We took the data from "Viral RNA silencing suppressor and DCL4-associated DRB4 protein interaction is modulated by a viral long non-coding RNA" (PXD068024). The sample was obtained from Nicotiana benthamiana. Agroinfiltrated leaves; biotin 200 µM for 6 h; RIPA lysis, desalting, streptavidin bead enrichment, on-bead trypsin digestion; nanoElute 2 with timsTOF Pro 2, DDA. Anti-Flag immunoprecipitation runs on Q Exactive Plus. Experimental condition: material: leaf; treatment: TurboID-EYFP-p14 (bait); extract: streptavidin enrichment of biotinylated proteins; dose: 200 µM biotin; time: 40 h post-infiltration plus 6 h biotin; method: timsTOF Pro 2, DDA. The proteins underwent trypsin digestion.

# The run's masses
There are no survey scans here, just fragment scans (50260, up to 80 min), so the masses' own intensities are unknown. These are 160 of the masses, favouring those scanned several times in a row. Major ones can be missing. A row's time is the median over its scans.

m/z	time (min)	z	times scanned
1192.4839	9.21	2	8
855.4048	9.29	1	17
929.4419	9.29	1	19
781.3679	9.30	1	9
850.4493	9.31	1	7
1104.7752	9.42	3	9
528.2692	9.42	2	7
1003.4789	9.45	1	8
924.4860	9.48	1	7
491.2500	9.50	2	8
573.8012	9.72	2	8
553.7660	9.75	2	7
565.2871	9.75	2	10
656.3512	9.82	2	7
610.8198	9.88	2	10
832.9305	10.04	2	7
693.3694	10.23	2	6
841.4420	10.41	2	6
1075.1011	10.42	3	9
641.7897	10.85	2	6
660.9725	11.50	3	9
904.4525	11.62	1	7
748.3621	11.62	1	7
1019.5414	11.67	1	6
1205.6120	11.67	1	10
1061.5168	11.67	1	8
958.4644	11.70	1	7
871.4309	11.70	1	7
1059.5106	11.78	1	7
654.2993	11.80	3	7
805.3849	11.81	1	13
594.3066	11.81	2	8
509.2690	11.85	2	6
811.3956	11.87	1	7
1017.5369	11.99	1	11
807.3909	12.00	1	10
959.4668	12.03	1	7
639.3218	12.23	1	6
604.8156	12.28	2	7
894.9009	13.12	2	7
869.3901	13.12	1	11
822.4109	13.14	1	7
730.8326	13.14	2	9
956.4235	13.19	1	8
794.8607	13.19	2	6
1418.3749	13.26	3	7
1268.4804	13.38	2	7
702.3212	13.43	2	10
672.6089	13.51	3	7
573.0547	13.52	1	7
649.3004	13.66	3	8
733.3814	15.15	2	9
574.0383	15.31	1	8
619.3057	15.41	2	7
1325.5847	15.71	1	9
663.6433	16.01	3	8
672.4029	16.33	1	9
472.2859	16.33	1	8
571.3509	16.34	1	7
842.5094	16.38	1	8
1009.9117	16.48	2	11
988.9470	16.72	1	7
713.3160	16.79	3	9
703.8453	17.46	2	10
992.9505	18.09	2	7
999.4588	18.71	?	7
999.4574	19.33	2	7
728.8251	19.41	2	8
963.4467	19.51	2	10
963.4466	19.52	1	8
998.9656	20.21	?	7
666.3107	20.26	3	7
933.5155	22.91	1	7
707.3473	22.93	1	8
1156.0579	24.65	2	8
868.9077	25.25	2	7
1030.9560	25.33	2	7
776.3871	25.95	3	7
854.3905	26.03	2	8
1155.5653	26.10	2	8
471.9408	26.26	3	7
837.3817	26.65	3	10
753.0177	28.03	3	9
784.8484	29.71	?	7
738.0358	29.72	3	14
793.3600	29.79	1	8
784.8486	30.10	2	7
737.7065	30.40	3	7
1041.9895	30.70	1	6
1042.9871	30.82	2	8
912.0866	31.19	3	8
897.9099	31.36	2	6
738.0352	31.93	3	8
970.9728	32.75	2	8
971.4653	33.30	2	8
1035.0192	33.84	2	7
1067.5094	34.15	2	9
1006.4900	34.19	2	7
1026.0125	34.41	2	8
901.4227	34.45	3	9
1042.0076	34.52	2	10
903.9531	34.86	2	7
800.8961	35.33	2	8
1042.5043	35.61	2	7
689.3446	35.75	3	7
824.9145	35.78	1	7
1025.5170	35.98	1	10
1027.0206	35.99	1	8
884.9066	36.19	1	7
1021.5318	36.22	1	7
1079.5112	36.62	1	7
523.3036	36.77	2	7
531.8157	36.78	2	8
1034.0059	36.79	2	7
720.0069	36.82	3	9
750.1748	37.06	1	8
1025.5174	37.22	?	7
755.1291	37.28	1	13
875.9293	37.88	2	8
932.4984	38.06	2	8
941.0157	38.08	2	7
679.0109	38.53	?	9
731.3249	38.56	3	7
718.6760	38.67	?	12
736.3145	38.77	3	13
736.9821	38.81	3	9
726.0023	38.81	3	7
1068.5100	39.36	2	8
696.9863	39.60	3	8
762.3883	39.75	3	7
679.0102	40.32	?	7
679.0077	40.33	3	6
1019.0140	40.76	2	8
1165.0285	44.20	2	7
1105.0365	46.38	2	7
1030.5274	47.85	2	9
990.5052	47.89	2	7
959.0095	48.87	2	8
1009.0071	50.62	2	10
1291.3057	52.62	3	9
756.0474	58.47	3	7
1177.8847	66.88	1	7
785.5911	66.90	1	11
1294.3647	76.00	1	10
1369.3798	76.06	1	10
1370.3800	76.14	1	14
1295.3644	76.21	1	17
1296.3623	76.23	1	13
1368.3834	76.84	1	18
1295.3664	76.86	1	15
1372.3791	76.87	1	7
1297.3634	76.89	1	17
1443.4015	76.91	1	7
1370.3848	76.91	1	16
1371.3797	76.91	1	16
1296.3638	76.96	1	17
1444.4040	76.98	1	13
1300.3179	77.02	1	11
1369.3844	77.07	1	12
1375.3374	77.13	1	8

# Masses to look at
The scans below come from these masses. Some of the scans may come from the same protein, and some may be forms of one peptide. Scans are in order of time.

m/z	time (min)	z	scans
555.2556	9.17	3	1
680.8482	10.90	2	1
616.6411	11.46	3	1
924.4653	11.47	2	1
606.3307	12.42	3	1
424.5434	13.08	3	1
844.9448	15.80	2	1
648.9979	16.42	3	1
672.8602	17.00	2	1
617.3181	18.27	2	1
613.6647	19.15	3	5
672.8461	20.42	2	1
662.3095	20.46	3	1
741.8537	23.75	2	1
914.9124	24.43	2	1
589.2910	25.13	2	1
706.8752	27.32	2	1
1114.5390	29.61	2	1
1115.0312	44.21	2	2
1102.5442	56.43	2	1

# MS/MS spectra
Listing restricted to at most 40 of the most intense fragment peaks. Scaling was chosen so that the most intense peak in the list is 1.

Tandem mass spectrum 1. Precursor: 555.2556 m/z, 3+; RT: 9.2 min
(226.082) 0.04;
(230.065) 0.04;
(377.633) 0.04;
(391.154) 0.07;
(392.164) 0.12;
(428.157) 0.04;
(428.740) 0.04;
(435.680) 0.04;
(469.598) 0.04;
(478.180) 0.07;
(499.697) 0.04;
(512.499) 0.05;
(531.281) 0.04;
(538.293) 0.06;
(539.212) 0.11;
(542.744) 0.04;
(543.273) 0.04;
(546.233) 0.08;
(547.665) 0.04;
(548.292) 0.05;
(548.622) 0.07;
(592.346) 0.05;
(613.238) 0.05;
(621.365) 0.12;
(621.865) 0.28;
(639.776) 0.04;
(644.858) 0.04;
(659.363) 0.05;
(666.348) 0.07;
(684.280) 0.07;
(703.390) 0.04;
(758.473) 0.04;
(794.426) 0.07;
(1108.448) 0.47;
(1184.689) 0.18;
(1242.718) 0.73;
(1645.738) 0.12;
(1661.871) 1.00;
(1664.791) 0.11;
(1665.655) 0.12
Possible sequences:
1) IHSDC[Carbamidomethyl]AAN[Deamidated]QQVTYR, probability 55%
2) another sequence or form, probability 45%
Source protein: Desmoglein-1 (DSG1, Q02413, Homo sapiens), a common contaminant, if the peptide is right
Annotation: y4 538.29; y5 666.35; y6 794.43; b5 613.24; b6 684.28; b8++ 435.68; b9++ 499.70; b10-H2O 1108.45

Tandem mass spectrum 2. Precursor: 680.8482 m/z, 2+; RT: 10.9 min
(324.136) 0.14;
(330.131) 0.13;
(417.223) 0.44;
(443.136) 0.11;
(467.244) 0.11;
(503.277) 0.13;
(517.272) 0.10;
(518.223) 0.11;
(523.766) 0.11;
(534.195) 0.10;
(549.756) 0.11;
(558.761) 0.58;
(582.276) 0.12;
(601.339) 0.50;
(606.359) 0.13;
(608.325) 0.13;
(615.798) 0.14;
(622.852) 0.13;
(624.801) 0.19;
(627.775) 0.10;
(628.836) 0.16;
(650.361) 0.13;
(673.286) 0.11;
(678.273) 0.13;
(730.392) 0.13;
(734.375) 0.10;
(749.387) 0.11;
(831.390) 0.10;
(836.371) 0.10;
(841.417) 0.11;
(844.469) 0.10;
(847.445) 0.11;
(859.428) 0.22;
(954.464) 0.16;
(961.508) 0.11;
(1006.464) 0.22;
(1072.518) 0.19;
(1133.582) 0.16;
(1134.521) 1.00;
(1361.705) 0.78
Possible sequences:
1) IIQM[Oxidation]EEAIQNR, probability 99%
Source protein: Diphosphomevalonate decarboxylase (NbMVD1a, A0A0H5AWE2, Nicotiana benthamiana)
Annotation: y3 417.22; y5 601.34; y6 730.39; y7 859.43; y8 1006.46; y9 1134.52; b7 831.39; b9 1072.52; y7-H2O 841.42; y9-H2O++ 558.76; y10-NH3++ 615.80; internal EEA 330.13

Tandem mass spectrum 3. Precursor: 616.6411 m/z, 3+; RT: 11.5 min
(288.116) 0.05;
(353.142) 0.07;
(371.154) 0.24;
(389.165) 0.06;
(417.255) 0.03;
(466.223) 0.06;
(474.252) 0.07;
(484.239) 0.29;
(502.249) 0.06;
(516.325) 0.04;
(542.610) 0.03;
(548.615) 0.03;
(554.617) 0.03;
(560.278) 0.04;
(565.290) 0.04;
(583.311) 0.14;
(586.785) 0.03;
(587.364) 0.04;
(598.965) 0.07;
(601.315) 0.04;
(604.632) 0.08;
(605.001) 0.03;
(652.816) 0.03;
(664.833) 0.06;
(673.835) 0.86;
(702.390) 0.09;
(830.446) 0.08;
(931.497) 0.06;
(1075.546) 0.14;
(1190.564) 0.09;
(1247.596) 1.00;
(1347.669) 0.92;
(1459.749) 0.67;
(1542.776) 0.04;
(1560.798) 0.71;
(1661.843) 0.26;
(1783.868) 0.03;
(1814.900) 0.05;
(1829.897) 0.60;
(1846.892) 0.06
Possible sequences:
1) DATTIVGDGSTQDAVNKR, probability 99%
Source protein: Chaperonin 60 subunit beta 2, chloroplastic (LOC104237729, A0A1U7XDU4, Nicotiana sylvestris)
Annotation: y3 417.26; y4 516.33; y5 587.36; y6 702.39; y7 830.45; y8 931.50; y10 1075.55; y11 1190.56; y12 1247.60; y13++ 673.84; y14 1459.75; y15 1560.80; y16 1661.84; y16+++ 554.62; b3 288.12; b4 389.17; b5 502.25; b6 601.32; y11-H2O++ 586.79; y13-H2O++ 664.83; y15-H2O 1542.78; b4-H2O 371.15; b5-H2O 484.24; b6-H2O 583.31; a5 474.25

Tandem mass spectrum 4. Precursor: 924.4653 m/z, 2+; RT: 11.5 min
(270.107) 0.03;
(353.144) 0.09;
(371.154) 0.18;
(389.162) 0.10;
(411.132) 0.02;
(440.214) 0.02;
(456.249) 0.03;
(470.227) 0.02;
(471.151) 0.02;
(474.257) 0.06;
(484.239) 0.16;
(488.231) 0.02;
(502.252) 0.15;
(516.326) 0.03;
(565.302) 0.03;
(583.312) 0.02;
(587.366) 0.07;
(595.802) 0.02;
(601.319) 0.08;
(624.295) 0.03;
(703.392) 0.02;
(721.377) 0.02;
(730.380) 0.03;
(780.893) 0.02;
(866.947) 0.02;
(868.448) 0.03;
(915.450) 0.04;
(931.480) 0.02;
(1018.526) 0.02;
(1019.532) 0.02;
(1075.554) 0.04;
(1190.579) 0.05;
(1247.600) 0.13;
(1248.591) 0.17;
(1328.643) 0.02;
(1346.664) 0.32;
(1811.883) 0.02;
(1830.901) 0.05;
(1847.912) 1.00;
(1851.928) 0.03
Same neutral mass as scan 3, at another charge and at about the same time. Recurring here: that scan's b5, b6, y4, y5, y8, y10, y11 and y12.
Possible sequences:
1) DATTIVGDGSTQDAVNKR, probability 99%
Source protein: Chaperonin 60 subunit beta 2, chloroplastic (LOC104237729, A0A1U7XDU4, Nicotiana sylvestris)
Annotation: y4 516.33; y5 587.37; y8 931.48; y9 1018.53; y10 1075.55; y11 1190.58; y11++ 595.80; y12 1247.60; y12++ 624.30; y13 1346.66; y14++ 730.38; y15++ 780.89; y17++ 866.95; b4 389.16; b5 502.25; b6 601.32; y13-H2O 1328.64; y14-H2O++ 721.38; b3-H2O 270.11; b4-H2O 371.15; b5-H2O 484.24; b6-H2O 583.31; a5 474.26; precursor-H2O++ 915.45; precursor 1847.91; y9 iso1 1019.53

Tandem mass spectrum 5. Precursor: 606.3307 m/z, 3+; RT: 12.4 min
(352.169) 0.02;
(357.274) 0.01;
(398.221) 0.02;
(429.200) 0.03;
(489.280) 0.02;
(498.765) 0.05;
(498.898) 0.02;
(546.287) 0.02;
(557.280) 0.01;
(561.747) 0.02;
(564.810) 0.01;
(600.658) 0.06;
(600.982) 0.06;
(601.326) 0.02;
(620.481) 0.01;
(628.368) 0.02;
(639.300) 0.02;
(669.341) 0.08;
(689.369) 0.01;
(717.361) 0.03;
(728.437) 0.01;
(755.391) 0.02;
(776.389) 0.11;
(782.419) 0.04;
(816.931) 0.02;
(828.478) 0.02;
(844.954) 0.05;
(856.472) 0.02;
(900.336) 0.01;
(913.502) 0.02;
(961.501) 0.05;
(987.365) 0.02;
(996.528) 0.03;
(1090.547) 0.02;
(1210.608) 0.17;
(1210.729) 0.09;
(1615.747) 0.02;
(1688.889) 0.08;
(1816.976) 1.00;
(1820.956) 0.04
Possible sequences:
1) KGVVTLEEGKSAENSLR, probability 99%
Source protein: Chaperonin 60 subunit beta 2, chloroplastic (LOC104237729, A0A1U7XDU4, Nicotiana sylvestris)
Annotation: y4 489.28; y6 689.37; y7 776.39; y9 961.50; y10 1090.55; y13++ 717.36; y16 1688.89; y16++ 844.95; b8 856.47; b9 913.50; b11++ 564.81; a8 828.48; precursor-NH3+++ 600.66; precursor 1816.98; internal LEEG 429.20

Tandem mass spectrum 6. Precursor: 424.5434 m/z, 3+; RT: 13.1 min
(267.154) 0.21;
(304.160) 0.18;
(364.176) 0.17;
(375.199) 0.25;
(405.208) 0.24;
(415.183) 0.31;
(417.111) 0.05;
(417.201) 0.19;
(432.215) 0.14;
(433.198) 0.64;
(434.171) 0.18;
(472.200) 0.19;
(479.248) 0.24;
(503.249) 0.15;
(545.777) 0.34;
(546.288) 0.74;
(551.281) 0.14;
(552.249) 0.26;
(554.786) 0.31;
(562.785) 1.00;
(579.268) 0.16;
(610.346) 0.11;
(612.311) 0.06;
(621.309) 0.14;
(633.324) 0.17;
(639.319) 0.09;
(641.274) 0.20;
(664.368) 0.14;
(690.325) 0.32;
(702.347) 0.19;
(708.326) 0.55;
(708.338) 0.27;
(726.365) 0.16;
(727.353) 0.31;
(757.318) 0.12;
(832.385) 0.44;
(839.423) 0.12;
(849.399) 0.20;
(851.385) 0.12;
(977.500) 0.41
Possible sequences:
1) FFKESSLEER, probability 99%
Source protein: Ferritin-1, chloroplastic (FER1, Q8RX97, Nicotiana tabacum)
Annotation: y2 304.16; y3 433.20; y4 546.29; y5 633.32; y7 849.40; y8 977.50; y9++ 562.79; b5 639.32; b7 839.42; y6-H2O 702.35; b5-H2O 621.31; b6-H2O 708.34; a2 267.15; internal ESSL 417.20

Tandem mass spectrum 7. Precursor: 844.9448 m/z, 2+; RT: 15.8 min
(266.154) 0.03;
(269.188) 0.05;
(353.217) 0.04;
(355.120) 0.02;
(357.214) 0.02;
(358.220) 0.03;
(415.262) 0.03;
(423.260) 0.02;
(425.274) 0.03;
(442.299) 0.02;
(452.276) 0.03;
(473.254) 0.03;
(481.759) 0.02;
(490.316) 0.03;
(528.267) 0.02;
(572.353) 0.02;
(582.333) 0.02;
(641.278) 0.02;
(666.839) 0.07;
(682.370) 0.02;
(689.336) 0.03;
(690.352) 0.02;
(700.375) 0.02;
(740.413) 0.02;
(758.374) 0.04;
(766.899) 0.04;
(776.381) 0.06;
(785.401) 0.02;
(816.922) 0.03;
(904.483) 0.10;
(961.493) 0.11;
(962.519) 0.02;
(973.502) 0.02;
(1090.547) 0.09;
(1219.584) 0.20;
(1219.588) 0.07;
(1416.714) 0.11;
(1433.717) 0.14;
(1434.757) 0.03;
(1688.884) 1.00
Against scan 5, the neutral mass is about 128.10 Da lighter. The peaks in common include scan 5's y7 and y10. Shifted by that mass: that scan's b9 to 785.40 (b8 here).
Possible sequences:
1) GVVTLEEGKSAENSLR, probability 99%
Source protein: Chaperonin 60 subunit beta 2, chloroplastic (LOC104237729, A0A1U7XDU4, Nicotiana sylvestris)
Annotation: y7 776.38; y8 904.48; y10 1090.55; y11 1219.59; y12++ 666.84; y13 1433.72; y14++ 766.90; b4 357.21; b8 785.40; y7-H2O 758.37; precursor 1688.88

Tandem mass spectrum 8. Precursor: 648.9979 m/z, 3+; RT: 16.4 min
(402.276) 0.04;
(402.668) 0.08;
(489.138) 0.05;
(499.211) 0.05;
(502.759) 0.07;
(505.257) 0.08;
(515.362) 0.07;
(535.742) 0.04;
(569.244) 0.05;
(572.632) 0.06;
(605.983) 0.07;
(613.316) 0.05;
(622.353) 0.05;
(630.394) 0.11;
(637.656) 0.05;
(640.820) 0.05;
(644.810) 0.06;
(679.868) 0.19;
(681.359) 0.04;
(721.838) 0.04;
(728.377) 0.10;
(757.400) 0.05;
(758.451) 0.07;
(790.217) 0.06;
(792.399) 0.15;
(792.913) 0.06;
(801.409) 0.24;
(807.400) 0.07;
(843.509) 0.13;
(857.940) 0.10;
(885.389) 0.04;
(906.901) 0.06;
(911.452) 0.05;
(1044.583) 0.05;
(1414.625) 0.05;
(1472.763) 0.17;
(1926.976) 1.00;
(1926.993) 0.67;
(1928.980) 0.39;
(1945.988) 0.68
Possible sequences:
1) ETLENDEEKVGADIVKR, probability 99%
Source protein: Chaperonin 60 subunit beta 2, chloroplastic (LOC104237729, A0A1U7XDU4, Nicotiana sylvestris)
Annotation: y3 402.28; y4 515.36; y5 630.39; y7 758.45; y11++ 622.35; y12++ 679.87; y13 1472.76; y14++ 801.41; y15++ 857.94; y16+++ 605.98; y13-NH3++ 728.38; y14-H2O++ 792.40; b9-H2O++ 535.74

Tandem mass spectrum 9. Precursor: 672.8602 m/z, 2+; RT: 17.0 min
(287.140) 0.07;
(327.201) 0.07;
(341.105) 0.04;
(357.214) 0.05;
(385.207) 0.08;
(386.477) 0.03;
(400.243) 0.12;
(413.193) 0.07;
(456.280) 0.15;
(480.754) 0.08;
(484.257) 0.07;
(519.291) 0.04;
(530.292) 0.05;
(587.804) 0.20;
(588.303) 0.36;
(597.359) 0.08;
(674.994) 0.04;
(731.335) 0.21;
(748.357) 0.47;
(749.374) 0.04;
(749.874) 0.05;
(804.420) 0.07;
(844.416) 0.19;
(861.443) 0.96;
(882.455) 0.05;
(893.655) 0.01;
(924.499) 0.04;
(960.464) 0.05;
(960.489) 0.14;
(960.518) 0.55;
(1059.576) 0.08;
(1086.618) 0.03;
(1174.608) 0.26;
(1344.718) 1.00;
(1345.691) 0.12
Possible sequences:
1) GIDVVLNDESKR, probability 99%
Source protein: Heat shock 70 kDa protein 15-like (LOC142174963, A0AC58TK11, Nicotiana tabacum)
Annotation: y4 519.29; y6 748.36; y7 861.44; y8 960.52; y8++ 480.75; y9 1059.58; y9++ 530.29; y10 1174.61; y10++ 587.80; b4 385.21; b6 597.36; y6-NH3 731.34; y7-NH3 844.42; a4 357.21; internal VLN 327.20

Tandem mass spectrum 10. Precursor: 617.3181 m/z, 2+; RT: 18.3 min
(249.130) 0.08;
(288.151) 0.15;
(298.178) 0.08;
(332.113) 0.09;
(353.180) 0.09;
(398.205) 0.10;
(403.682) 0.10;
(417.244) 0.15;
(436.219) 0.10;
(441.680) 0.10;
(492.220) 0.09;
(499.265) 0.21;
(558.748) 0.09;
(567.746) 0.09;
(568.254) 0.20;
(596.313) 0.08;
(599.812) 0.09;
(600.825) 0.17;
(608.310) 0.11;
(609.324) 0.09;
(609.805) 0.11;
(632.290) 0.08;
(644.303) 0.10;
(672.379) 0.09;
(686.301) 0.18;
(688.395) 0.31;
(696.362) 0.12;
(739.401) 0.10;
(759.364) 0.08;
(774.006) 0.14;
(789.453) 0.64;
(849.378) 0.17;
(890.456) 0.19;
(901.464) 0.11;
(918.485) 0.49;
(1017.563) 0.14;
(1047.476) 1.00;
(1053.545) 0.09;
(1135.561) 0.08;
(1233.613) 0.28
Possible sequences:
1) DTVETSALIER, probability 99%
Source protein: Diphosphomevalonate decarboxylase (NbMVD1a, A0A0H5AWE2, Nicotiana benthamiana)
Annotation: y3 417.24; y6 688.40; y8 918.49; y9 1017.56; y8-NH3 901.46; b7-H2O 686.30; a3 288.15; precursor-H2O++ 608.31

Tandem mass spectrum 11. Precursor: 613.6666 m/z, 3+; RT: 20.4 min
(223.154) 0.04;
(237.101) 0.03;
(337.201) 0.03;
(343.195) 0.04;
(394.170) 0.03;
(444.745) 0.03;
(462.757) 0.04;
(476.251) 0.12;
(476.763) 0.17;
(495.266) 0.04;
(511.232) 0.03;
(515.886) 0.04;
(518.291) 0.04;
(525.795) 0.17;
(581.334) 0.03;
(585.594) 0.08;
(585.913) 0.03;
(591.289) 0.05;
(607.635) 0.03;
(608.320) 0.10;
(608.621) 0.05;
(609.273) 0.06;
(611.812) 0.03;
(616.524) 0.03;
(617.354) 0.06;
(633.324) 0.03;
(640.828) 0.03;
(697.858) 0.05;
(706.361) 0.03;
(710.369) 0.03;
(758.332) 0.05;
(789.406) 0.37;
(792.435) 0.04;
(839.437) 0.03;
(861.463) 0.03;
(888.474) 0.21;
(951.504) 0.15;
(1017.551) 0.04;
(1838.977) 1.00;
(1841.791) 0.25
Possible sequences:
1) MSFRKISTVAASVAENK, probability 60%
2) another sequence or form, probability 40%
Source protein: Heme A synthase COX15 (LOC107830583, A0AC58SHQ8, Nicotiana tabacum), if the peptide is right
Annotation: y8 789.41; y9 888.47; y9++ 444.75; y10++ 495.27; b8 951.50; b8++ 476.25; b9++ 525.80; b5-NH3 633.32; precursor 1838.98; internal TVAA 343.20

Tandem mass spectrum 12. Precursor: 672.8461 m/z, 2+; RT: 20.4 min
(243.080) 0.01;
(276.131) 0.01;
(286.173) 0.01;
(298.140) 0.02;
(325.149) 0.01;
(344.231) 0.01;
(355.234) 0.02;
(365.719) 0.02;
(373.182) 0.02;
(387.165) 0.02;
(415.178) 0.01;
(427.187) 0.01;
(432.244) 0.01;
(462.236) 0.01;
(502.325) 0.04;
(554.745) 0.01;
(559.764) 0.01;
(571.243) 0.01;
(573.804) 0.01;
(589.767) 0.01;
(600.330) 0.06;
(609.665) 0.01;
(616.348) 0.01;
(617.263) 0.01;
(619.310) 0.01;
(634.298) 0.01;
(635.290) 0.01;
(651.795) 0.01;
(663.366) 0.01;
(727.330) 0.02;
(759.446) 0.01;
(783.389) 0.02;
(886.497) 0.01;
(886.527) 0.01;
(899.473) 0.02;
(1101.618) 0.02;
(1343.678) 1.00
Possible sequences:
1) IIQMEEAIQNR, probability 60%
2) another sequence or form, probability 40%
Source protein: Diphosphomevalonate decarboxylase (NbMVD1a, A0A0H5AWE2, Nicotiana benthamiana), if the peptide is right
Annotation: y9++ 559.76; b3 355.23; b6-NH3 727.33

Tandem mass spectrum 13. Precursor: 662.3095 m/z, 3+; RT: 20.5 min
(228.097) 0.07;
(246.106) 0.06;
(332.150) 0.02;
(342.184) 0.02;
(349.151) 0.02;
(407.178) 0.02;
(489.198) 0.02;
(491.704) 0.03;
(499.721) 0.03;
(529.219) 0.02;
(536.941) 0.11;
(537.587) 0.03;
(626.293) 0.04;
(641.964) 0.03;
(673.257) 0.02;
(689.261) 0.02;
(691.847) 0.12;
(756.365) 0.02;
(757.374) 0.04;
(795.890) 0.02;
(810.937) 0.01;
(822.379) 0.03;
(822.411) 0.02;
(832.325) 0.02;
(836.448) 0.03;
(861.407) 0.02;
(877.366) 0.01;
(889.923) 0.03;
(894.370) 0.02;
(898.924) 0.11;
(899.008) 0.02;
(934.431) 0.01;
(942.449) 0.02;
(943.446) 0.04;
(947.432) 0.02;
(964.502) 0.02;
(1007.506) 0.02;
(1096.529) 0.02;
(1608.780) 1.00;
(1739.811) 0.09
Possible sequences:
1) TSGMPEIC[Carbamidomethyl]QEYSGTLRR, probability 90%
Source protein: Desmoglein-1 (DSG1, Q02413, Homo sapiens), a common contaminant
Annotation: y11++ 691.85; y12++ 756.37; y13 1608.78; y14 1739.81; y15++ 898.92; y16++ 942.45; b3 246.11; y10-H2O++ 626.29; y13-H2O++ 795.89; y14-H2O++ 861.41; y15-H2O++ 889.92; b3-H2O 228.10

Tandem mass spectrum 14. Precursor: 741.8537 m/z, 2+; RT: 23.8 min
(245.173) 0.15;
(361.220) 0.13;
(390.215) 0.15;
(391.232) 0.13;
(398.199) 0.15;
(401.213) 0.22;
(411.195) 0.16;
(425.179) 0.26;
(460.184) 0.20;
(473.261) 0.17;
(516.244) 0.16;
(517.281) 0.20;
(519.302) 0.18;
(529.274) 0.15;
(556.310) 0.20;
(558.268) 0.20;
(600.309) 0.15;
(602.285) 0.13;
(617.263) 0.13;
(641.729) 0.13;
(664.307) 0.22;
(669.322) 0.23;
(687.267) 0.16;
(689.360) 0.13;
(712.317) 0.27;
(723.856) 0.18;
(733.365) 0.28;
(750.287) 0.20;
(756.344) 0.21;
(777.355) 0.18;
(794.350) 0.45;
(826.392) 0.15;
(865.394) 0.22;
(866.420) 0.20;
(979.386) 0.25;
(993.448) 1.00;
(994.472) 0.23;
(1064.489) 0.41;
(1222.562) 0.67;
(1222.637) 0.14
Possible sequences:
1) FLGTAGAASSMMNPK, probability 90%
Source protein: Heat shock 70 kDa protein 15-like (LOC142174963, A0AC58TK11, Nicotiana tabacum)
Annotation: y7 794.35; y8 865.39; y10 993.45; y11 1064.49; y13 1222.56; b8 689.36; b11 994.47; b4-H2O 401.21; b6-H2O 529.27; b7-H2O 600.31

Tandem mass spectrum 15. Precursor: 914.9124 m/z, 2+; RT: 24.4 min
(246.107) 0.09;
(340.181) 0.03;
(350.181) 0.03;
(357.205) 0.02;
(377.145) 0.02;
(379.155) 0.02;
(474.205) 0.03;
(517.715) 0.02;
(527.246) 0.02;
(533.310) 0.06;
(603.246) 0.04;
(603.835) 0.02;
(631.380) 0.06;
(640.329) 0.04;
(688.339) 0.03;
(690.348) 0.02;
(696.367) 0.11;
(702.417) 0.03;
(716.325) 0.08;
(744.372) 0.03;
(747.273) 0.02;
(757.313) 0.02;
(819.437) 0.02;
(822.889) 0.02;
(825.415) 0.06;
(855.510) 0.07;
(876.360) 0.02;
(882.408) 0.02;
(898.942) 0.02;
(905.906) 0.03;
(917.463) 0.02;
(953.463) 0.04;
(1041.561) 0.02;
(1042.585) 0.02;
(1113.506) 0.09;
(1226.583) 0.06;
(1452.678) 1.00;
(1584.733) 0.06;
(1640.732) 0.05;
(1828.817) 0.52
Possible sequences:
1) TSGMPEIC[Carbamidomethyl]QEYSGTLR, probability 99%
Source protein: Desmoglein-1 (DSG1, Q02413, Homo sapiens), a common contaminant
Annotation: y5 533.31; y6 696.37; y7 825.42; y8 953.46; y9 1113.51; y10 1226.58; y12 1452.68; y14 1640.73; b3 246.11; b4 377.15; b5 474.21; b6 603.25; b7 716.33; b8 876.36; precursor-H2O++ 905.91; precursor 1828.82; internal PEIC[Carbamidomethyl]QE 757.31

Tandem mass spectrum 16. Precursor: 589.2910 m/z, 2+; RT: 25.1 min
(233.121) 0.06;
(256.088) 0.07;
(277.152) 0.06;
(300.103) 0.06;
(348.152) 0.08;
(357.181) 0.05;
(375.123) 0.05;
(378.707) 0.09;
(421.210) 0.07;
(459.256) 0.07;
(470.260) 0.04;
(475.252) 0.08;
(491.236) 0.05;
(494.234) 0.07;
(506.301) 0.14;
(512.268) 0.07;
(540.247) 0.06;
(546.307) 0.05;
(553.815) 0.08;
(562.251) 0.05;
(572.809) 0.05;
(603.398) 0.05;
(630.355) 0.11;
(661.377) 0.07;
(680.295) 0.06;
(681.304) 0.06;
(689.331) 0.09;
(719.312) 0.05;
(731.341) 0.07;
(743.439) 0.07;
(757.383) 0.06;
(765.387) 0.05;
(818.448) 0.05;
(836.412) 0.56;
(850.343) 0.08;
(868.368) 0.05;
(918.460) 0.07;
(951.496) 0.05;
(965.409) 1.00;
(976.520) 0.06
Possible sequences:
1) VIPGMGEFGDR, probability 55%
2) another sequence or form, probability 45%
Source protein: Uridine kinase (LOC104245698, A0A1U7Y697, Nicotiana sylvestris), if the peptide is right
Annotation: y4 494.23; y6 680.30; y8 868.37; y9 965.41; y8-H2O 850.34

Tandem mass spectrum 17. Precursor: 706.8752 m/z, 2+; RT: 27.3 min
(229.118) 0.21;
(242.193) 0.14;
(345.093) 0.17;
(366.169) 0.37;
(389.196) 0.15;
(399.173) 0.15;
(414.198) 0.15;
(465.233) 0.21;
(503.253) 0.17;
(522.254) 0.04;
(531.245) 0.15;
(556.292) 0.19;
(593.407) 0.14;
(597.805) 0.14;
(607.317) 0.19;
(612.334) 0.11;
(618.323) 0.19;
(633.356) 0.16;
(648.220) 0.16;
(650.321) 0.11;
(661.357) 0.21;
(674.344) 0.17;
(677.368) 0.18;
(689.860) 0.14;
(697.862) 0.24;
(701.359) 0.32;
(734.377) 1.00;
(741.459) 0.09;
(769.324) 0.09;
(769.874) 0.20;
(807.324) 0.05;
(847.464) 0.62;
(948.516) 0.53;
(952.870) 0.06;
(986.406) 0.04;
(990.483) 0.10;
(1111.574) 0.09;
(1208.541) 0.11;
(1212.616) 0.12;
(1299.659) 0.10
Possible sequences:
1) ISTYTIGPFQSAK, probability 99%
Source protein: Heat shock 70 kDa protein 15-like (LOC142174963, A0AC58TK11, Nicotiana tabacum)
Annotation: y6 677.37; y7 734.38; y8 847.46; y9 948.52; y10 1111.57; y10++ 556.29; y11 1212.62; y12 1299.66; y12++ 650.32; b4 465.23; y11-H2O++ 597.81; b6-H2O 661.36; precursor-H2O++ 697.86

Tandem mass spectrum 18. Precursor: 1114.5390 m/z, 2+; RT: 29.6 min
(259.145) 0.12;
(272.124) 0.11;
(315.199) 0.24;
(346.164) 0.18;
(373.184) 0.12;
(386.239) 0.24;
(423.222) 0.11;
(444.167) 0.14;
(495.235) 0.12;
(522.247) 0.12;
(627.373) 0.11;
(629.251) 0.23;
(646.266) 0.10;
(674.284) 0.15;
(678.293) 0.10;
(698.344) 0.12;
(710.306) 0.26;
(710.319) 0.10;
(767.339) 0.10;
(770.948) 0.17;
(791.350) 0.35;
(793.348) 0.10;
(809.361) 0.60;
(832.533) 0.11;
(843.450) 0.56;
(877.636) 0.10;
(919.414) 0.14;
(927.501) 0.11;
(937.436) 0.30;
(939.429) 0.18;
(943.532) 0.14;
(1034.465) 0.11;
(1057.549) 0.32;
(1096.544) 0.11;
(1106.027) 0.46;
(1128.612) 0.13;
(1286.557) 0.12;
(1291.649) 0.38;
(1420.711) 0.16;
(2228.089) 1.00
Possible sequences:
1) SGTFTTDVQYADVSELQAPAK, probability 99%
Source protein: a variant or close relative of Heat shock 70 kDa protein 15-like (LOC142174963, A0AC58TK11, Nicotiana tabacum)
Annotation: y3 315.20; y4 386.24; y6 627.37; y8 843.45; y10 1057.55; y11 1128.61; y12 1291.65; b7 710.31; b8 809.36; b9 937.44; b12 1286.56; b8-H2O 791.35; b9-H2O 919.41; precursor-NH3++ 1106.03

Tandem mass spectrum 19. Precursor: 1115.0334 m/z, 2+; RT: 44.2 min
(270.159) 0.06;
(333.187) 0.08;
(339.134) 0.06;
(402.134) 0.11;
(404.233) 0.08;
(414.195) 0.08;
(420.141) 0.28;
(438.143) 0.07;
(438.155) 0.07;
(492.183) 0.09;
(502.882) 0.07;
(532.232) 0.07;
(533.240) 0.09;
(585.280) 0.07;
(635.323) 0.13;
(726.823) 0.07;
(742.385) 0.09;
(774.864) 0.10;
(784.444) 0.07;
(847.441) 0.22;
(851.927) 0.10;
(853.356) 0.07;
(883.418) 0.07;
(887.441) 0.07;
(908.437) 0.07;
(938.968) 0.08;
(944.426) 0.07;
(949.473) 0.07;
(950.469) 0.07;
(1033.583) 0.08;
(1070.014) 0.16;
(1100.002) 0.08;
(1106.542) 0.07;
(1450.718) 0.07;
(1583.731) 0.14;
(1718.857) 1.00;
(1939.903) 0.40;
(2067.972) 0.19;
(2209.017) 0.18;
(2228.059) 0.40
Possible sequences:
1) VGQGHGVWQFDQMLLNEGAAA via the M+1 peak, probability 90%
Source protein: Ferritin-1, chloroplastic (FER1, Q8RX97, Nicotiana tabacum)
Annotation: y6 532.23; b7 635.32; b9 949.47; b14 1583.73; b17 1939.90; b19 2067.97; b20++ 1070.01; b13-H2O++ 726.82; precursor 2228.06; internal LNEG 414.20; y6 iso1 533.24; b9 iso1 950.47

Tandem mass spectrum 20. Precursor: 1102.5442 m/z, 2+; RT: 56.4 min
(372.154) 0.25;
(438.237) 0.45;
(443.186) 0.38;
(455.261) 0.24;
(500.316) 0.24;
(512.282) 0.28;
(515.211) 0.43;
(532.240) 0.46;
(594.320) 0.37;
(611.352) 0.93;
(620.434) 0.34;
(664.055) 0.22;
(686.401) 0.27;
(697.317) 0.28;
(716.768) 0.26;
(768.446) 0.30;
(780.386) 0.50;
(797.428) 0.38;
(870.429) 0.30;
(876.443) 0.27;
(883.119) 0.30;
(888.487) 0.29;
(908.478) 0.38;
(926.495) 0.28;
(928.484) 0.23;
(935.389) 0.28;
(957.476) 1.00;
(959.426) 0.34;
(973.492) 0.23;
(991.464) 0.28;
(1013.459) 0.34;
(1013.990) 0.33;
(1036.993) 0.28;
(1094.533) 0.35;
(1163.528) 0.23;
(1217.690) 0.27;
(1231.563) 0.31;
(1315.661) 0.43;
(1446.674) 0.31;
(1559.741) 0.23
Possible sequences:
1) VGQGLGVWQFDQMLLNEGAAA, probability 90%
Source protein: a variant or close relative of Ferritin-1, chloroplastic (FER1, Q8RX97, Nicotiana tabacum)
Annotation: y6 532.24; b5 455.26; b6 512.28; b7 611.35; b8 797.43; b12 1315.66; b13 1446.67; b14 1559.74; y6-NH3 515.21; b5-NH3 438.24; b7-NH3 594.32; b9-NH3 908.48; internal NEGA 372.15

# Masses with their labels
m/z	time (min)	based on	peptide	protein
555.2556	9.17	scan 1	IHSDC[Carbamidomethyl]AAN[Deamidated]QQVTYR (uncertain)	DSG1 of Homo sapiens, a contaminant, if the peptide is right
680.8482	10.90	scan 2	IIQM[Oxidation]EEAIQNR	NbMVD1a
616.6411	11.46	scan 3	DATTIVGDGSTQDAVNKR	Chaperonin 60 subunit beta 2, chloroplastic (A0A1U7XDU4)
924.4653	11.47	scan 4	DATTIVGDGSTQDAVNKR	Chaperonin 60 subunit beta 2, chloroplastic (A0A1U7XDU4)
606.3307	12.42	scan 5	KGVVTLEEGKSAENSLR	Chaperonin 60 subunit beta 2, chloroplastic (A0A1U7XDU4)
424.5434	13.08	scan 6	FFKESSLEER	FER1
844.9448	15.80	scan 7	GVVTLEEGKSAENSLR	Chaperonin 60 subunit beta 2, chloroplastic (A0A1U7XDU4)
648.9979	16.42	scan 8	ETLENDEEKVGADIVKR	Chaperonin 60 subunit beta 2, chloroplastic (A0A1U7XDU4)
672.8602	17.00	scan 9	GIDVVLNDESKR	Heat shock 70 kDa protein 15-like (A0AC58TK11)
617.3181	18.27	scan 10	DTVETSALIER	NbMVD1a
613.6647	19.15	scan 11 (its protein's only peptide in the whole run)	MSFRKISTVAASVAENK (uncertain)	Heme A synthase COX15 (A0AC58SHQ8), if the peptide is right (rests on one peptide)
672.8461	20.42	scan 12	IIQMEEAIQNR (uncertain)	NbMVD1a, if the peptide is right
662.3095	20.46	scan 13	TSGMPEIC[Carbamidomethyl]QEYSGTLRR	DSG1 of Homo sapiens, a contaminant
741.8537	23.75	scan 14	FLGTAGAASSMMNPK	Heat shock 70 kDa protein 15-like (A0AC58TK11)
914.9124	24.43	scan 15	TSGMPEIC[Carbamidomethyl]QEYSGTLR	DSG1 of Homo sapiens, a contaminant
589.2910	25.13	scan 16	VIPGMGEFGDR (uncertain)	Uridine kinase (A0A1U7Y697), if the peptide is right
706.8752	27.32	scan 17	ISTYTIGPFQSAK	Heat shock 70 kDa protein 15-like (A0AC58TK11)
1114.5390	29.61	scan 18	SGTFTTDVQYADVSELQAPAK	a variant or close relative of Heat shock 70 kDa protein 15-like (A0AC58TK11)
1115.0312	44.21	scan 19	VGQGHGVWQFDQMLLNEGAAA via the M+1 peak	FER1
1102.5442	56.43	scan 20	VGQGLGVWQFDQMLLNEGAAA	a variant or close relative of FER1

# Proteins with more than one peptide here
- Scans 2 and 10: 2 peptides of Diphosphomevalonate decarboxylase (NbMVD1a, A0A0H5AWE2, Nicotiana benthamiana). These scans cover residues 225-235 and 245-255 of its 422 residues. Scan 12 may belong here too.
- Scans 3, 4, 5, 7 and 8: 4 peptides of Chaperonin 60 subunit beta 2, chloroplastic (LOC104237729, A0A1U7XDU4, Nicotiana sylvestris). These scans cover residues 225-241, 381-398 and 484-500 of its 599 residues.
- Scans 6, 19 and 20: 3 peptides of Ferritin-1, chloroplastic (FER1, Q8RX97, Nicotiana tabacum) or of its close relatives.
- Scans 9, 14, 17 and 18: 4 peptides of Heat shock 70 kDa protein 15-like (LOC142174963, A0AC58TK11, Nicotiana tabacum) or of its close relatives.
- Scans 13 and 15: 2 peptides of Desmoglein-1 (DSG1, Q02413, Homo sapiens), a common contaminant. These scans cover residues 662-678 of its 1049 residues. Scan 1 may belong here too.